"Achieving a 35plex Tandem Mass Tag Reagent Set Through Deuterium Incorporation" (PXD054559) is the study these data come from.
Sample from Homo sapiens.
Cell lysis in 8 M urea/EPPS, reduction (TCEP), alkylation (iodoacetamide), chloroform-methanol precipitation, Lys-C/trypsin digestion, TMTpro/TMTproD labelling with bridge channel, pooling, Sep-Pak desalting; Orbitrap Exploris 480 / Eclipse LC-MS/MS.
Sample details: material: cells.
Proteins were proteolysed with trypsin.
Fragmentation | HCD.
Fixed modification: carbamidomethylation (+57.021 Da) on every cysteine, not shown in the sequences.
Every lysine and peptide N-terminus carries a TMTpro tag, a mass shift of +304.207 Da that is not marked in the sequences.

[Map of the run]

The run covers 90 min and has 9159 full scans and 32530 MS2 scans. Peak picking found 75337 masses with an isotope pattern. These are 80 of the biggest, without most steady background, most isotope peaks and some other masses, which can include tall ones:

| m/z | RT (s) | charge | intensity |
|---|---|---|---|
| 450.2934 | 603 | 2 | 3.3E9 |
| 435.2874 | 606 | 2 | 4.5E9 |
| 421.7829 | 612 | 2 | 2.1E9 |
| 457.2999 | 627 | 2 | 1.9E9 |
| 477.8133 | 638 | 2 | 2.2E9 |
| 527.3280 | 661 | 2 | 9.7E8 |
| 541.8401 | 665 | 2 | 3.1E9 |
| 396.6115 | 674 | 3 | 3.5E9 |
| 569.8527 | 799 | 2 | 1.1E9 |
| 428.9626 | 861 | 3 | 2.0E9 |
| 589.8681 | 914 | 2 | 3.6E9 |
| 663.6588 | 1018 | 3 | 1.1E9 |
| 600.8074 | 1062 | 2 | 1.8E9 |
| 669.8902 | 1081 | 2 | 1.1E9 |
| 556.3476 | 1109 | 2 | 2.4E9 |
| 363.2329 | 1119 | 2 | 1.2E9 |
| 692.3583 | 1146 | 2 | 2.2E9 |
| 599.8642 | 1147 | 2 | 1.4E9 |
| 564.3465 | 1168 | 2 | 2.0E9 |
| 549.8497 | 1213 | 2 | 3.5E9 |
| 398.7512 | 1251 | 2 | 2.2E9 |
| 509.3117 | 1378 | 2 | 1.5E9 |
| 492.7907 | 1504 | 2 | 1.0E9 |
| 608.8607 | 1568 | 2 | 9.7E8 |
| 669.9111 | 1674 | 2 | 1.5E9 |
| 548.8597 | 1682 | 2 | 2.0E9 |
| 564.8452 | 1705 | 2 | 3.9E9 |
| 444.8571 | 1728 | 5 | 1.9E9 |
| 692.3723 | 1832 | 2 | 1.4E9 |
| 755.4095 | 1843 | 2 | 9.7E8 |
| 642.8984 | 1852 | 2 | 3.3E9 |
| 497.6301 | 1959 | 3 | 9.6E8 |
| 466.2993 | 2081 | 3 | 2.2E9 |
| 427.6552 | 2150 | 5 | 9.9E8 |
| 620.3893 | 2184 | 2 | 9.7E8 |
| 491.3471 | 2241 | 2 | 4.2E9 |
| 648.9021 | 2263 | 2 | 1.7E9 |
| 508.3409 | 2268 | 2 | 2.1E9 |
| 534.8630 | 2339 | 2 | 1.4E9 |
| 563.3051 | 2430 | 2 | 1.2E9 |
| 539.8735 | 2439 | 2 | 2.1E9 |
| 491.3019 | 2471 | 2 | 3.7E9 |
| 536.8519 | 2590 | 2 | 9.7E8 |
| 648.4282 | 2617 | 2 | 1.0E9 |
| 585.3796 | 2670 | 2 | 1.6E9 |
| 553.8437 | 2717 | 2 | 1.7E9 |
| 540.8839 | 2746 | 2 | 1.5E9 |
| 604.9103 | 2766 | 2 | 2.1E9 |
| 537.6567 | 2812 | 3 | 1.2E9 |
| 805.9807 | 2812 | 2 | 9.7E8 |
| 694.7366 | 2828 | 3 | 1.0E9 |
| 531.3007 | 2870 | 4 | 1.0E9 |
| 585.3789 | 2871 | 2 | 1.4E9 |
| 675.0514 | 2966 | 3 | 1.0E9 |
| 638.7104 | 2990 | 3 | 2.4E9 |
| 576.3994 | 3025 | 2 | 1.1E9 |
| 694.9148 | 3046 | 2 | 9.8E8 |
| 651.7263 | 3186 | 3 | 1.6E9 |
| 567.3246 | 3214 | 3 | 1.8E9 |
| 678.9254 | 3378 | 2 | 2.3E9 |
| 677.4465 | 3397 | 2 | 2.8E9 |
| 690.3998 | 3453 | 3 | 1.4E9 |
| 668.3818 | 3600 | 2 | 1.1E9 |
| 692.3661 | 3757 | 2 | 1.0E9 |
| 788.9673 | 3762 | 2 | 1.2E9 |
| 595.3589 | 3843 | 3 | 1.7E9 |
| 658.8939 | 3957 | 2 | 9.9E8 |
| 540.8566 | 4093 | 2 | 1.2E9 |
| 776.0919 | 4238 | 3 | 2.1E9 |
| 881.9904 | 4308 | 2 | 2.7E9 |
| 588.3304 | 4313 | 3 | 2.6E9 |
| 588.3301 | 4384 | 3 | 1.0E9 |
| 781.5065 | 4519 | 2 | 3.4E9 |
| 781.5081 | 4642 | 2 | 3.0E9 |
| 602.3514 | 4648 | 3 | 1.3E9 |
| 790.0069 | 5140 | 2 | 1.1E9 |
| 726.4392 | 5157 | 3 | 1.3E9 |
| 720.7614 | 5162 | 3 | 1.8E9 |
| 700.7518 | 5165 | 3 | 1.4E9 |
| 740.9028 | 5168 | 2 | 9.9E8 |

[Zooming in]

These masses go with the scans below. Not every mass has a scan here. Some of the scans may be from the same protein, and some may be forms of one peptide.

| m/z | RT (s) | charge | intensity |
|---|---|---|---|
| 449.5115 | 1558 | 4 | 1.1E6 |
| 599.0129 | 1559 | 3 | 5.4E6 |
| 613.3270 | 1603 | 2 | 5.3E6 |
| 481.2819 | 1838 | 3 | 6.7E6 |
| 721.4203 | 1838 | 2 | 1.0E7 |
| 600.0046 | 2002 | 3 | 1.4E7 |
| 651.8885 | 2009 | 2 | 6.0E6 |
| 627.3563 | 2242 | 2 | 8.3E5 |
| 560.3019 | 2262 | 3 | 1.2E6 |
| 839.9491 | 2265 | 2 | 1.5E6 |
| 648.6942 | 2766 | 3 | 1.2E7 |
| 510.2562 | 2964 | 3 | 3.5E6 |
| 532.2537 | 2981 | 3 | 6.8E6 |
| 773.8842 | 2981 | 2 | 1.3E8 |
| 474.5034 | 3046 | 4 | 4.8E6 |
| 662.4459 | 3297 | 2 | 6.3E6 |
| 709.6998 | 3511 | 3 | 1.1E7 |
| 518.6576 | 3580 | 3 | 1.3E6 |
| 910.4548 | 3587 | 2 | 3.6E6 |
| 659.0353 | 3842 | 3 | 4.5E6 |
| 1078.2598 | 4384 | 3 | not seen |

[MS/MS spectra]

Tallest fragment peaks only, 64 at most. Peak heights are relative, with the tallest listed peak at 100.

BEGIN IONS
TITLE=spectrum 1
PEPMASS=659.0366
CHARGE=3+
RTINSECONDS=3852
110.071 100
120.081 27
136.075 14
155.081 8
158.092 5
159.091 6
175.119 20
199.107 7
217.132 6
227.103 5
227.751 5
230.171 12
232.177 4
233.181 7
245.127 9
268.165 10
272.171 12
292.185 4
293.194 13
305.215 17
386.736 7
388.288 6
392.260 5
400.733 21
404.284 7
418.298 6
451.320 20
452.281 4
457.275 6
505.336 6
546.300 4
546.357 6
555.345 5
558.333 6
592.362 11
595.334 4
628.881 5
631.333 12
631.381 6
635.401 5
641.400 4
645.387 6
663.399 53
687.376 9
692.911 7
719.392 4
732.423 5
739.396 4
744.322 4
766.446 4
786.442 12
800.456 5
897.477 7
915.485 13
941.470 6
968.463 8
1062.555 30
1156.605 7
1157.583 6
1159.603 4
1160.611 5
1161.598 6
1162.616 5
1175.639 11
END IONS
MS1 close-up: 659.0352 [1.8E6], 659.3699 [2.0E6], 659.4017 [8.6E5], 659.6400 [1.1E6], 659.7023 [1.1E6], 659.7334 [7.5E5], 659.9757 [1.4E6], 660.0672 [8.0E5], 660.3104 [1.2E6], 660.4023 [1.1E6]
Sequence: VTSAHLFEVELQAAR - 0.99
Source protein: Serine/threonine-protein kinase 11-interacting protein (STK11IP, Q8N1F8)
Identified fragments:
110.071 → H immonium
120.081 → F immonium
158.092 → y1-NH3
175.119 → y1
305.215 → intact tag
400.733 → b5++
404.284 → b1
457.275 → b6++
505.336 → b2
558.333 → y5
592.362 → b3
595.334 → b8++
635.401 → a4
645.387 → b4-H2O
663.399 → b4
687.376 → y6
786.442 → y7
800.456 → b5
897.477 → y8-H2O
915.485 → y8
1062.555 → y9
1175.639 → y10

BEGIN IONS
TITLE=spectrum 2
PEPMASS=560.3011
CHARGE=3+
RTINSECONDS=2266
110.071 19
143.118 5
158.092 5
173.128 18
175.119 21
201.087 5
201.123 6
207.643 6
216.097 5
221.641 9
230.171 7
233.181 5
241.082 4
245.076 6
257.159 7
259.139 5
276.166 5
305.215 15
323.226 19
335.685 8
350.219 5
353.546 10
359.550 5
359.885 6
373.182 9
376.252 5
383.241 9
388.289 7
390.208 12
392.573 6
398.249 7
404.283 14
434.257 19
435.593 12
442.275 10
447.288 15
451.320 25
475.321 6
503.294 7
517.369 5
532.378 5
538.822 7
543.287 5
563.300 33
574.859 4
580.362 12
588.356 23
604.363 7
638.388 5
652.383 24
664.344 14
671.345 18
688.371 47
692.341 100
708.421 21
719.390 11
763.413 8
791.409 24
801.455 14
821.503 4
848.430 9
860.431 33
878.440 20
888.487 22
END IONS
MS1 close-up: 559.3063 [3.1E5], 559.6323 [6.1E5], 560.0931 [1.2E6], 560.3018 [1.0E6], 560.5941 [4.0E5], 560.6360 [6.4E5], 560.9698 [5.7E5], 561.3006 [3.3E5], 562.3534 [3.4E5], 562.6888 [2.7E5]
Sequence: EEEVSLQGINTR - 0.99
Source protein: Actin-binding protein WASF2 (WASF2, Q9Y6W5)
Identified fragments:
158.092 → y1-NH3
173.128 → internal SL-CO
175.119 → y1
201.123 → internal SL
216.097 → internal NT
259.139 → y2-NH3
276.166 → y2
305.215 → intact tag
335.685 → y6-H2O++
373.182 → y3-NH3
390.208 → y3
434.257 → b1
503.294 → y4
543.287 → y5-NH3
563.300 → b2
664.344 → a3
671.345 → y6-NH3
688.371 → y6
692.341 → b3
763.413 → a4
791.409 → b4
801.455 → y7
860.431 → b5-H2O
878.440 → b5
888.487 → y8

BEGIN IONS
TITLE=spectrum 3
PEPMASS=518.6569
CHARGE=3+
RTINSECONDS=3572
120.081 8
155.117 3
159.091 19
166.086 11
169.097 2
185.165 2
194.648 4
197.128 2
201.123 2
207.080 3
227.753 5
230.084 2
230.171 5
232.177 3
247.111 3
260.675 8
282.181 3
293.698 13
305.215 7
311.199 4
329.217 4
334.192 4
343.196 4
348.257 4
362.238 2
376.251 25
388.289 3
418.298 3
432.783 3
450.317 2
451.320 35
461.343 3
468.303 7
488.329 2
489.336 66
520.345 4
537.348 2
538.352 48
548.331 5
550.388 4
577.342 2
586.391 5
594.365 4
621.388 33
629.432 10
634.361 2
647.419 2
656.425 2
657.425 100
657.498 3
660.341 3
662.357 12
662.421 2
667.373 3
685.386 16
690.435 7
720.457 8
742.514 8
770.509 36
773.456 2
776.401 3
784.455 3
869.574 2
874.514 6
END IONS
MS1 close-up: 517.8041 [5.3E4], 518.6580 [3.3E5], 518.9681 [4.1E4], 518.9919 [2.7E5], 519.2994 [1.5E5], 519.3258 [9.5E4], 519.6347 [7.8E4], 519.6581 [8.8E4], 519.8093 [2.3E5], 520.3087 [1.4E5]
Sequence: ALPALVM[Oxidation]SK - 0.99
Source protein: Large ribosomal subunit protein uL4 (RPL4, P36578)
Identified fragments:
169.097 → internal PA
247.111 → internal VM[Oxidation]
260.675 → y2-H2O++
282.181 → internal LPA
305.215 → intact tag
311.199 → y3-CH4SO++
334.192 → y3-H2O++
343.196 → y3++
348.257 → a1
376.251 → b1
451.320 → y1
461.343 → a2
489.336 → b2
520.345 → y2-H2O
538.352 → y2
586.391 → b3
621.388 → y3-CH4SO
629.432 → a4
657.425 → b4
667.373 → y3-H2O
685.386 → y3
720.457 → y4-CH4SO
742.514 → a5
770.509 → b5
784.455 → y4
869.574 → b6

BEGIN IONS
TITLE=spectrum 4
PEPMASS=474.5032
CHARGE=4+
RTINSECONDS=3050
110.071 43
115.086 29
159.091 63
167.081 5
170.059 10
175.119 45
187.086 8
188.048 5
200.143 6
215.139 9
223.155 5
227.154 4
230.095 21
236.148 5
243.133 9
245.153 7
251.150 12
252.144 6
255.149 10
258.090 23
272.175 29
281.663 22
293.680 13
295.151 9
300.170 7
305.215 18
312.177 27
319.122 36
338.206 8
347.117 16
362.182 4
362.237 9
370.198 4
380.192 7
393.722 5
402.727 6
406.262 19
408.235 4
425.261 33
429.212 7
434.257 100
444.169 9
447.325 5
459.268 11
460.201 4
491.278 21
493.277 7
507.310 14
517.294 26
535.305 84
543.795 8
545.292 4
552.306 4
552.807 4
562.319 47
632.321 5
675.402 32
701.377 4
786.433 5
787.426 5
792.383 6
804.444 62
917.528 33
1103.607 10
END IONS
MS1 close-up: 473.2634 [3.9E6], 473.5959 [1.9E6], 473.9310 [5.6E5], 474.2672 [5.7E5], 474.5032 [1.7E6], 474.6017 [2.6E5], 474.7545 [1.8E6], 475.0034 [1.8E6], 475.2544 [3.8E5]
Sequence: ETPCWIEIHLHR - 0.99
Source protein: Mothers against decapentaplegic homolog 4 (SMAD4, Q13485)
Identified fragments:
110.071 → H immonium
159.091 → W immonium
175.119 → y1
215.139 → internal IE-CO
223.155 → internal IH-CO
230.095 → internal PC-CO
243.133 → internal IE
251.150 → internal IH
258.090 → internal PC
272.175 → internal WI-CO
281.663 → y4++
295.151 → y2-NH3
300.170 → internal WI
305.215 → intact tag
312.177 → y2
319.122 → internal CW-CO
338.206 → y5++
347.117 → internal CW
362.182 → internal EIH-H2O
380.192 → internal EIH
393.722 → y6-H2O++
402.727 → y6++
406.262 → a1
408.235 → y3-NH3
425.261 → y3
429.212 → internal WIE
434.257 → b1
444.169 → internal PCW
459.268 → y7++
460.201 → internal CWI
493.277 → internal IEIH
507.310 → a2
517.294 → b2-H2O
535.305 → b2
543.795 → y8-NH3++
545.292 → y4-NH3
552.306 → y8++
552.807 → y8++ M+1
562.319 → y4
632.321 → y9++
675.402 → y5
786.433 → y6-H2O
787.426 → y6-NH3
792.383 → b4
804.444 → y6
917.528 → y7
1103.607 → y8

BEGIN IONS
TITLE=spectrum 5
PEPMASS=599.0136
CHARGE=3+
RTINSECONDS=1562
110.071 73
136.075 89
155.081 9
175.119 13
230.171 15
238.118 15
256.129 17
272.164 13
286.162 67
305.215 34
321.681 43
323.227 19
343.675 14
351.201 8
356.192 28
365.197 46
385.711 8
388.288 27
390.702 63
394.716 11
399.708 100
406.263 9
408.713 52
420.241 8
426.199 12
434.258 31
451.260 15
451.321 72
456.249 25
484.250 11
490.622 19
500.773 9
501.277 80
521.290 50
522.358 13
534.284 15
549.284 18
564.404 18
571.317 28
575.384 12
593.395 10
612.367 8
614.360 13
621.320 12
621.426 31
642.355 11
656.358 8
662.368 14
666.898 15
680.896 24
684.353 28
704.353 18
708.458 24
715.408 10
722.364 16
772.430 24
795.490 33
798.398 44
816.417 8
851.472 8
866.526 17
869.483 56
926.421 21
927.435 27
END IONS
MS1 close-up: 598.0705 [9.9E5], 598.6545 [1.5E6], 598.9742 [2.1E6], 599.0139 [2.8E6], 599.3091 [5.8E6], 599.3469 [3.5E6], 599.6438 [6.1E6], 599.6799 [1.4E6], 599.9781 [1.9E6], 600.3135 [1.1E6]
Sequence: EHASSLASSGLK - 0.99
Source protein: ELKS/Rab6-interacting/CAST family member 1 (ERC1, Q8IUD2)
Identified fragments:
110.071 → H immonium
286.162 → b2++
305.215 → intact tag
321.681 → b3++
356.192 → b4-H2O++
365.197 → b4++
399.708 → b5-H2O++
406.263 → a1
408.713 → b5++
434.258 → b1
451.321 → y1
456.249 → b6-H2O++
500.773 → b7++
564.404 → y2
571.317 → b2
614.360 → a3
621.426 → y3
642.355 → b3
708.458 → y4
795.490 → y5
816.417 → b5
866.526 → y6

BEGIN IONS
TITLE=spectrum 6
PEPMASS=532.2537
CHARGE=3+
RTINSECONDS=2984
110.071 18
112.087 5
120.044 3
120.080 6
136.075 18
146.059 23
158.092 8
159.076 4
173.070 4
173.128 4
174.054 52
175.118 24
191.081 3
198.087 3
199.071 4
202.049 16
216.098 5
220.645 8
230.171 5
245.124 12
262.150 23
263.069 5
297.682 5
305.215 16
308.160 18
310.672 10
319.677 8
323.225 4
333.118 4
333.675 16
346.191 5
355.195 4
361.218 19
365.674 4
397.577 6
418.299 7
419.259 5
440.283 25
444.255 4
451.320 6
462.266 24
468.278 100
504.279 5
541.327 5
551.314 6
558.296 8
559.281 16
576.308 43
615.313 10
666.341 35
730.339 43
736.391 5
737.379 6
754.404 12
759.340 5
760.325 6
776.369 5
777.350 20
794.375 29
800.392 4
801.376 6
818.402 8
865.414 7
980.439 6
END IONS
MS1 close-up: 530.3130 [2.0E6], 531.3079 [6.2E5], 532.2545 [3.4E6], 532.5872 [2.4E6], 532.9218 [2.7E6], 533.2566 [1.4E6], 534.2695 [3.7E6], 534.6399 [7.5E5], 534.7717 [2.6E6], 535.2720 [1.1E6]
Sequence: YM[Oxidation]DAW[Dioxidation]NTVSR - 0.90
Source protein: Mitochondrial import inner membrane translocase subunit Tim13 (TIMM13, Q9Y5L4)
Identified fragments:
112.087 → R-NH3 immonium
136.075 → Y immonium
158.092 → y1-NH3
175.118 → y1
198.087 → internal NT-H2O
216.098 → internal NT
245.124 → y2-NH3
262.150 → y2
263.069 → internal M[Oxidation]D
305.215 → intact tag
333.118 → internal W[Dioxidation]N
361.218 → y3
440.283 → a1
444.255 → y4-H2O
462.266 → y4
468.278 → b1
551.314 → b2-CH4SO
558.296 → y5-H2O
559.281 → y5-NH3
576.308 → y5
615.313 → b2
666.341 → b3-CH4SO
730.339 → b3
737.379 → b4-CH4SO
776.369 → y6-H2O
777.350 → y6-NH3
794.375 → y6
801.376 → b4
865.414 → y7
980.439 → y8

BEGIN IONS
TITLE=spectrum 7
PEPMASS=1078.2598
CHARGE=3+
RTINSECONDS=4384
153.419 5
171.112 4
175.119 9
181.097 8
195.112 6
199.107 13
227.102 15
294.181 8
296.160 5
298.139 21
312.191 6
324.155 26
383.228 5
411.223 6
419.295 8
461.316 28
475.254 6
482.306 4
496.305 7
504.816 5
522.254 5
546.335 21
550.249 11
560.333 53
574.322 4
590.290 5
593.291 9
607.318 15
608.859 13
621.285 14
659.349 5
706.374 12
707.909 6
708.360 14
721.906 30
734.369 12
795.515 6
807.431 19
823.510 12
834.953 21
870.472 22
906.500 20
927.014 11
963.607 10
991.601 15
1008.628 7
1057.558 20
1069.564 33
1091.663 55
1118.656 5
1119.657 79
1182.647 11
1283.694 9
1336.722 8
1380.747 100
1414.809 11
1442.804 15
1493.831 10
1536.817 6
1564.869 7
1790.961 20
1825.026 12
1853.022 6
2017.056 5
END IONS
Sequence: RPPPAPAQPPEPEALPTIYVVTPTYAR - 0.99
Source protein: Galactosylgalactosylxylosylprotein 3-beta-glucuronosyltransferase 3 (B3GAT3, O94766)
Identified fragments:
171.112 → internal PT-CO
175.119 → y1
181.097 → internal PT-H2O
195.112 → internal PP
199.107 → internal PT
227.102 → internal PE
294.181 → internal LPT-H2O
298.139 → internal PEA
312.191 → internal LPT
324.155 → internal PPE
383.228 → internal ALPT
411.223 → internal PEAL
461.316 → b1
475.254 → internal PTIY
496.305 → b7++
550.249 → internal PPEPE
560.333 → b8++
574.322 → internal PTIYV
590.290 → y5-NH3
607.318 → y5
608.859 → b9++
621.285 → internal PPEPEA
708.360 → y6
721.906 → b11++
795.515 → a5
807.431 → y7
823.510 → b5
834.953 → b13++
870.472 → b14++
906.500 → y8
927.014 → b15++
963.607 → a7
991.601 → b7
1057.558 → y19++
1069.564 → y9
1091.663 → a8
1119.657 → b8
1182.647 → y10
1283.694 → y11
1380.747 → y12
1414.809 → a11
1442.804 → b11
1493.831 → y13
1564.869 → y14
1790.961 → y16
1825.026 → a15
1853.022 → b15
2017.056 → y18

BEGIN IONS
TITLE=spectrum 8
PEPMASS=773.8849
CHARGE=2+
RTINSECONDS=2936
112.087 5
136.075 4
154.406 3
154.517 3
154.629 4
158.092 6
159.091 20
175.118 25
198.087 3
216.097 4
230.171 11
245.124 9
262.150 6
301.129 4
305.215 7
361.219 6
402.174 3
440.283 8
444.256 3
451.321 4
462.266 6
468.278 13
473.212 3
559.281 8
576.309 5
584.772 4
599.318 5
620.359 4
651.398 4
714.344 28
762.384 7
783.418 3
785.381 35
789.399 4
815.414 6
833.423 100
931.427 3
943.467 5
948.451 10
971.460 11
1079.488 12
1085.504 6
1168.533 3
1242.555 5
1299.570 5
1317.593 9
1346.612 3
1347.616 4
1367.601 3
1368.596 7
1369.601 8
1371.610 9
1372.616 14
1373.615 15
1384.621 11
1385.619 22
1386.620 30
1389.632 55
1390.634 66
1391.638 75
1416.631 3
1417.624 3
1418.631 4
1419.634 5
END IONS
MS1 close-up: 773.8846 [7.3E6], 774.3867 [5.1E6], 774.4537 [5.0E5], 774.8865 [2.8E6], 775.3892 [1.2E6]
Compared with scan 6, this peptide measures about 47.98 Da lighter. Shared peaks include scan 6's b1, y1, y2, y3, y4 and y5.
Sequence: YMDAWNTVSR - 0.99
Source protein: Mitochondrial import inner membrane translocase subunit Tim13 (TIMM13, Q9Y5L4)
Identified fragments:
112.087 → R-NH3 immonium
136.075 → Y immonium
158.092 → y1-NH3
159.091 → W immonium
175.118 → y1
198.087 → internal NT-H2O
216.097 → internal NT
245.124 → y2-NH3
262.150 → y2
301.129 → internal WN
305.215 → intact tag
361.219 → y3
402.174 → internal WNT
440.283 → a1
444.256 → y4-H2O
462.266 → y4
468.278 → b1
473.212 → internal AWNT
559.281 → y5-NH3
576.309 → y5
599.318 → b2
714.344 → b3
762.384 → y6
785.381 → b4
815.414 → y7-H2O
833.423 → y7
931.427 → y8-NH3
943.467 → a5
948.451 → y8
971.460 → b5
1079.488 → y9
1085.504 → b6
1168.533 → b7-H2O

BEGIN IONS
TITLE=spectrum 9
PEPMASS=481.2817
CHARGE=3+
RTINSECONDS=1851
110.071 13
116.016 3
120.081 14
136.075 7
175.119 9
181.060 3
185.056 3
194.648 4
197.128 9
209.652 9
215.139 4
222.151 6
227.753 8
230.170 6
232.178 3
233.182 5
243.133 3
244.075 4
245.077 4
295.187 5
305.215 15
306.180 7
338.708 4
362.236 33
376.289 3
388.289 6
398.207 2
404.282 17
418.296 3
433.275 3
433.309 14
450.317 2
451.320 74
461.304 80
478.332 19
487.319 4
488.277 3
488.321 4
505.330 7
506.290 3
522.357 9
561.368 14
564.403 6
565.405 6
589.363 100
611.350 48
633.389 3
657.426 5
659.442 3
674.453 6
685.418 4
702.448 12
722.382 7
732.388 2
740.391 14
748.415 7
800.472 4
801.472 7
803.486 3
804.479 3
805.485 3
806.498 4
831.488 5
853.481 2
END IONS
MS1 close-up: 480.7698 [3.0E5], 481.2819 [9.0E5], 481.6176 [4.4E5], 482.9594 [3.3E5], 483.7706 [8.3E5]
Sequence: GVQLECK - 0.99
Source protein: Mothers against decapentaplegic homolog 4 (SMAD4, Q13485)
Identified fragments:
215.139 → internal LE-CO
243.133 → internal LE
305.215 → intact tag
306.180 → y2++
362.236 → b1
433.309 → a2
451.320 → y1
461.304 → b2
561.368 → a3
589.363 → b3
611.350 → y2
674.453 → a4
685.418 → b4-NH3
702.448 → b4
722.382 → y3-H2O
740.391 → y3
831.488 → b5
853.481 → y4

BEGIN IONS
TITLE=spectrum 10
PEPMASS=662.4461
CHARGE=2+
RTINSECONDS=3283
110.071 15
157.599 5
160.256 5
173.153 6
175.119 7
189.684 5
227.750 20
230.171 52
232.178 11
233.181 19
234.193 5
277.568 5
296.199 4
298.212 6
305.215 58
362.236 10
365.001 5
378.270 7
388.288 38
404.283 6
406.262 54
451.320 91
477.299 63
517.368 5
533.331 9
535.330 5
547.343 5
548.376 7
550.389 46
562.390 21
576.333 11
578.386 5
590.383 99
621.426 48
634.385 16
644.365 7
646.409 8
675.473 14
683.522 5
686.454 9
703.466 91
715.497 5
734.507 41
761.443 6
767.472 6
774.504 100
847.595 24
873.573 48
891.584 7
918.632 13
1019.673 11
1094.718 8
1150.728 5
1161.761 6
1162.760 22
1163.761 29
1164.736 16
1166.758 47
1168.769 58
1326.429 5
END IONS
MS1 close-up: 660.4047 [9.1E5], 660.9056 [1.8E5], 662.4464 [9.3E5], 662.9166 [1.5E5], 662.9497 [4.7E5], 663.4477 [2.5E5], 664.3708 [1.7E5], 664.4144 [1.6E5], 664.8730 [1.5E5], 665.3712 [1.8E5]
Sequence: TALLAVK - 0.99
Source protein: Centromere protein I (CENPI, Q92674)
Identified fragments:
298.212 → internal ALL
305.215 → intact tag
378.270 → a1
406.262 → b1
451.320 → y1
477.299 → b2
550.389 → y2
562.390 → a3
590.383 → b3
621.426 → y3
675.473 → a4
703.466 → b4
734.507 → y4
774.504 → b5
847.595 → y5
873.573 → b6
918.632 → y6

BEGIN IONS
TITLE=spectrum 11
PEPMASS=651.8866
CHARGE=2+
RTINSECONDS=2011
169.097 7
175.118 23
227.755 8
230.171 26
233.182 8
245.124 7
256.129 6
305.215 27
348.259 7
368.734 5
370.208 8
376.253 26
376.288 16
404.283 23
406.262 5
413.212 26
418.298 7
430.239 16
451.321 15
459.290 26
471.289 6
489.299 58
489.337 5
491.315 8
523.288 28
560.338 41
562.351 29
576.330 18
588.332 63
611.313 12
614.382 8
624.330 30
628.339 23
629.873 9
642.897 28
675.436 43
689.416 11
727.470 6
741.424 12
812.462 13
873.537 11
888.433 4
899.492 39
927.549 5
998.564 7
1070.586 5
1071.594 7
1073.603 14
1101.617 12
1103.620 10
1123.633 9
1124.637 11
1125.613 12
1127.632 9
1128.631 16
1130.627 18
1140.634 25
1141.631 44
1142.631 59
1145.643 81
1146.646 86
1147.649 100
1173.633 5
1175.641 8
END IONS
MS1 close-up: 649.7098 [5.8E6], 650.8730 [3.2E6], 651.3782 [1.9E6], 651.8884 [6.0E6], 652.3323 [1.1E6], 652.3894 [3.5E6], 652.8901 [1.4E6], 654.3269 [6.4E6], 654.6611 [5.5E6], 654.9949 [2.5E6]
Sequence: VSALPTPASR - 0.99
Source protein: G2 and S phase-expressed protein 1 (GTSE1, Q9NYZ3)
Identified fragments:
175.118 → y1
245.124 → y2-NH3
256.129 → internal PAS
305.215 → intact tag
376.288 → a1
404.283 → b1
413.212 → y4-NH3
430.239 → y4
491.315 → b2
562.351 → b3
611.313 → y6-NH3
628.339 → y6
675.436 → b4
741.424 → y7
812.462 → y8
873.537 → b6
899.492 → y9

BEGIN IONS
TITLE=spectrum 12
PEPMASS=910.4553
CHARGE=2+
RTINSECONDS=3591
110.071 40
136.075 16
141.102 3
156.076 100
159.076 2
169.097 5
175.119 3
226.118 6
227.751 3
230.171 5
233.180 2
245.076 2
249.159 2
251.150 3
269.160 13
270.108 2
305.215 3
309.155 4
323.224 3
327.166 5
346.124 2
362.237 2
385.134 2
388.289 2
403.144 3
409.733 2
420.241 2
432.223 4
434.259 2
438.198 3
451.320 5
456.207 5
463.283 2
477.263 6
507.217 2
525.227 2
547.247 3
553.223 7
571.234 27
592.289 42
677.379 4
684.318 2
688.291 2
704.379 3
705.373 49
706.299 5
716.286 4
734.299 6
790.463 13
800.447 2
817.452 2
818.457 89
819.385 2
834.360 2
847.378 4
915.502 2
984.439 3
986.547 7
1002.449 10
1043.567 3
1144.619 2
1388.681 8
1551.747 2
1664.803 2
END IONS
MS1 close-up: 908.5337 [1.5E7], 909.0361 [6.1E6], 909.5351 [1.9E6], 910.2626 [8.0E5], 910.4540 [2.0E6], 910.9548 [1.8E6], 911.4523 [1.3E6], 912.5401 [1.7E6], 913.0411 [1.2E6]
Sequence: GDDLLPAGTEDYIH - 0.99
Source protein: Eukaryotic translation initiation factor 1b (EIF1B, O60739) (or a close relative)
Identified fragments:
110.071 → H immonium
136.075 → Y immonium
141.102 → internal PA-CO
156.076 → y1
159.076 → internal GT
169.097 → internal PA
226.118 → internal PAG
245.076 → internal ED
251.150 → y2-H2O
269.160 → y2
305.215 → intact tag
327.166 → internal PAGT
346.124 → internal TED
362.237 → b1
403.144 → internal GTED
432.223 → y3
456.207 → internal PAGTE
477.263 → b2
547.247 → y4
571.234 → internal PAGTED
592.289 → b3
677.379 → a4
705.373 → b4
790.463 → a5
800.447 → b5-H2O
818.457 → b5
834.360 → y7
915.502 → b6
984.439 → y9-H2O
986.547 → b7
1002.449 → y9
1043.567 → b8
1144.619 → b9
1388.681 → b11
1551.747 → b12

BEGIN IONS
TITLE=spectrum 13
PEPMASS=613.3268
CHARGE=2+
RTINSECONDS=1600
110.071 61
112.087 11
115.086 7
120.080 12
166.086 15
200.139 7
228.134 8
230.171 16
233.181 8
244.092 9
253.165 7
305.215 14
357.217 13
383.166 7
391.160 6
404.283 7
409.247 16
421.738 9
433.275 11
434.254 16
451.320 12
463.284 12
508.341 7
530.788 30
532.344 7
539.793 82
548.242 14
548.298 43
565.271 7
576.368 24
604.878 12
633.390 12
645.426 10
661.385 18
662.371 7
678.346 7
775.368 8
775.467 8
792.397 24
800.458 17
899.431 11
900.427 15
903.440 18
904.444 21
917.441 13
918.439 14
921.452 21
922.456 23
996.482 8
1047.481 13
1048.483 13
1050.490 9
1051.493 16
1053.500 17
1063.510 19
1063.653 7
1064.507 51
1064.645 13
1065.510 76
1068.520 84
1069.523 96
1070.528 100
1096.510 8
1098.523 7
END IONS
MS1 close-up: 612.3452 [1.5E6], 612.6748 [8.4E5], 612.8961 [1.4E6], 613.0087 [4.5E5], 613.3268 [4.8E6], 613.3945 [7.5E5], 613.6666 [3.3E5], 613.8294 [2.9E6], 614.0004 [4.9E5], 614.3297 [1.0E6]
Sequence: ENIRQDF - 0.90
Source protein: Pre-mRNA-splicing factor SPF27 (BCAS2, O75934)
Identified fragments:
112.087 → R-NH3 immonium
120.080 → F immonium
166.086 → y1
305.215 → intact tag
391.160 → y3-H2O
409.247 → b4++
434.254 → b1
530.788 → b6++
548.242 → y4-NH3
548.298 → b2
565.271 → y4
633.390 → a3
661.385 → b3
775.368 → y6-NH3
792.397 → y6
800.458 → b4-NH3

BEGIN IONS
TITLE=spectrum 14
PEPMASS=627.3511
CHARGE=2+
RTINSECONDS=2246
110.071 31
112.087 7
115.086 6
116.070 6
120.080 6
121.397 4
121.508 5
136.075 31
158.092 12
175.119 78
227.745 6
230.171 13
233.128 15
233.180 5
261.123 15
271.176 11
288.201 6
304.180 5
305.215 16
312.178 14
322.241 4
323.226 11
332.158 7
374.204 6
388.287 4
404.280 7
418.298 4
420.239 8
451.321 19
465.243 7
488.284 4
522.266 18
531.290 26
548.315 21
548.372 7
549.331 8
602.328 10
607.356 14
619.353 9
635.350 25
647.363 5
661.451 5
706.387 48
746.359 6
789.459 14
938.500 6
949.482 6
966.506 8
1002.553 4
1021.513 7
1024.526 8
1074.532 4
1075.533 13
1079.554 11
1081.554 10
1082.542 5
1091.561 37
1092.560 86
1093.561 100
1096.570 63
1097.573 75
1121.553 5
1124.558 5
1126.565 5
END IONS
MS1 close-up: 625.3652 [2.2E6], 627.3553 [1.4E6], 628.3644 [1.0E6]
Sequence: CGIAPYIR - 0.99
Source protein: U1 small nuclear ribonucleoprotein 70 kDa (SNRNP70, P08621)
Identified fragments:
112.087 → R-NH3 immonium
136.075 → Y immonium
158.092 → y1-NH3
175.119 → y1
271.176 → y2-NH3
288.201 → y2
305.215 → intact tag
332.158 → internal APY
374.204 → internal PYI
465.243 → b1
522.266 → b2
531.290 → y4-NH3
548.315 → y4
602.328 → y5-NH3
607.356 → a3
619.353 → y5
635.350 → b3
706.387 → b4
789.459 → y7
938.500 → a6
966.506 → b6

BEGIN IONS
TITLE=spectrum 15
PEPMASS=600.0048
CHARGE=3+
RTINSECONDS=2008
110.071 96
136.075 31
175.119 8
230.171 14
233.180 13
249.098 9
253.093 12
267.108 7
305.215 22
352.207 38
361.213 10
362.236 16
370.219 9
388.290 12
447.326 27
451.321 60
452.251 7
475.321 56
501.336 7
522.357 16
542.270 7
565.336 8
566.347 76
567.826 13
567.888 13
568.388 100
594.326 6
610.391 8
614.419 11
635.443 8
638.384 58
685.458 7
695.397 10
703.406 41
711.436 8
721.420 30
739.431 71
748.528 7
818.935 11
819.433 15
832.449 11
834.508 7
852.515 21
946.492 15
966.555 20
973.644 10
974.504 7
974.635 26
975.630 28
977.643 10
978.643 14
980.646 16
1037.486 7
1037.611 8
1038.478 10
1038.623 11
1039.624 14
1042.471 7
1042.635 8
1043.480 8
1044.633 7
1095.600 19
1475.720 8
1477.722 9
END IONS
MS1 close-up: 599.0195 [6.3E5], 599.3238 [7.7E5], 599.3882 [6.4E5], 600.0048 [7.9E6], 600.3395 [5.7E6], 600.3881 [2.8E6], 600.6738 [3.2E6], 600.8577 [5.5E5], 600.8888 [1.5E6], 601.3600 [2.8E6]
Sequence: GIYTLNEHDK - 0.99
Source protein: Protein FAM83B (FAM83B, Q5T0W9)
Identified fragments:
110.071 → H immonium
136.075 → Y immonium
249.098 → internal EH-H2O
253.093 → internal HD
267.108 → internal EH
305.215 → intact tag
352.207 → y3++
362.236 → b1
447.326 → a2
451.321 → y1
475.321 → b2
566.347 → y2
594.326 → p-NH3+++
610.391 → a3
638.384 → b3
703.406 → y3
711.436 → a4
721.420 → b4-H2O
739.431 → b4
832.449 → y4
834.508 → b5-H2O
852.515 → b5
946.492 → y5
966.555 → b6
1095.600 → b7

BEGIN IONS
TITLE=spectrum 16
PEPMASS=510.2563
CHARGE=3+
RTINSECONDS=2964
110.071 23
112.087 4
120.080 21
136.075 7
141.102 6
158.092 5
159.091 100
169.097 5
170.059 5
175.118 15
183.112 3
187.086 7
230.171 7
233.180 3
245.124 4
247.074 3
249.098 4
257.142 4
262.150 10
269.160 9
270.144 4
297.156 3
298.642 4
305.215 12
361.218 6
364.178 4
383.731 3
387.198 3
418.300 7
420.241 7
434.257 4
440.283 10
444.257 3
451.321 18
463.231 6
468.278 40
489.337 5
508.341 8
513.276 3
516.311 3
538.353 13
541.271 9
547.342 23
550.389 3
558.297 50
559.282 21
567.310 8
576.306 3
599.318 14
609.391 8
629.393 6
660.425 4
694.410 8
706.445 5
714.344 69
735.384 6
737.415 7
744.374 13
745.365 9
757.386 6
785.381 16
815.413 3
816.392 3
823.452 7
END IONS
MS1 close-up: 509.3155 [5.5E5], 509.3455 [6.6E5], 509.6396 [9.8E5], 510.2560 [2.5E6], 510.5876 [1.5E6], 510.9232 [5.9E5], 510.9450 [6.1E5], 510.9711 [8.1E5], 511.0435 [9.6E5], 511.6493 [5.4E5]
Against scan 8, this peptide measures about 18.01 Da lighter. The peaks in common include that scan's b1, b2, b3, b4, y1, y2 and y3. Moved by the same mass: scan 8's y4 to 444.257, y5 to 558.297, y6 to 744.374, y7 to 815.413.
Sequence: YMDAWNT[Dehydrated]VSR - 0.90
Source protein: Mitochondrial import inner membrane translocase subunit Tim13 (TIMM13, Q9Y5L4)
Identified fragments:
112.087 → R-NH3 immonium
136.075 → Y immonium
158.092 → y1-NH3
159.091 → W immonium
175.118 → y1
183.112 → internal T[Dehydrated]V
245.124 → y2-NH3
247.074 → internal MD
262.150 → y2
270.144 → internal T[Dehydrated]VS
297.156 → internal NT[Dehydrated]V
305.215 → intact tag
361.218 → y3
364.178 → y6-NH3++
440.283 → a1
444.257 → y4
468.278 → b1
541.271 → y5-NH3
558.297 → y5
599.318 → b2
714.344 → b3
744.374 → y6
757.386 → a4
785.381 → b4
815.413 → y7

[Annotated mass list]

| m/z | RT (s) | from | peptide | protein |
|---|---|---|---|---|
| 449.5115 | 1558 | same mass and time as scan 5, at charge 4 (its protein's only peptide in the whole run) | EHASSLASSGLK | ERC1 (rests on one peptide) |
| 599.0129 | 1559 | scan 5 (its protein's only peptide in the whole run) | EHASSLASSGLK | ERC1 (rests on one peptide) |
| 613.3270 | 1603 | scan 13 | ENIRQDF | BCAS2 |
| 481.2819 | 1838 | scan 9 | GVQLECK | SMAD4 |
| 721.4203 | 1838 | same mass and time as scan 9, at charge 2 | GVQLECK | SMAD4 |
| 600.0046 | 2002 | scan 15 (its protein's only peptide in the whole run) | GIYTLNEHDK | FAM83B (rests on one peptide) |
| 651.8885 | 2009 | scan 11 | VSALPTPASR | GTSE1 |
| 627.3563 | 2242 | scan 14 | CGIAPYIR | SNRNP70 |
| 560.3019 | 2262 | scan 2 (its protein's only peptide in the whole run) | EEEVSLQGINTR | WASF2 (rests on one peptide) |
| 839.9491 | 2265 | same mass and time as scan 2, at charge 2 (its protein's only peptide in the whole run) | EEEVSLQGINTR | WASF2 (rests on one peptide) |
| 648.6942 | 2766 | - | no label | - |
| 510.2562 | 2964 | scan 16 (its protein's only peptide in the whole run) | YMDAWNT[Dehydrated]VSR | TIMM13 (rests on one peptide) |
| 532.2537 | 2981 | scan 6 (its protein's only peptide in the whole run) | YM[Oxidation]DAW[Dioxidation]NTVSR | TIMM13 (rests on one peptide) |
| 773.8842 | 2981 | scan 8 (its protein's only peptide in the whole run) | YMDAWNTVSR | TIMM13 (rests on one peptide) |
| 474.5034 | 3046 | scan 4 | ETPCWIEIHLHR | SMAD4 |
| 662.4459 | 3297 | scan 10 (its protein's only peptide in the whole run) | TALLAVK | CENPI (rests on one peptide) |
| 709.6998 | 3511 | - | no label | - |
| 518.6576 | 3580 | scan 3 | ALPALVM[Oxidation]SK | RPL4 |
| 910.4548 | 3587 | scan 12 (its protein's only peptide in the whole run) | GDDLLPAGTEDYIH | EIF1B (or a close relative) (rests on one peptide) |
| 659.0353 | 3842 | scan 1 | VTSAHLFEVELQAAR | STK11IP |
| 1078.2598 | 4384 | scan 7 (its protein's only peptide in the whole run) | RPPPAPAQPPEPEALPTIYVVTPTYAR | B3GAT3 (rests on one peptide) |

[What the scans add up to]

- Scans 4 and 9: 2 peptides of Mothers against decapentaplegic homolog 4 (SMAD4, Q13485). These scans cover residues 386-392 and 520-531 of its 552 residues.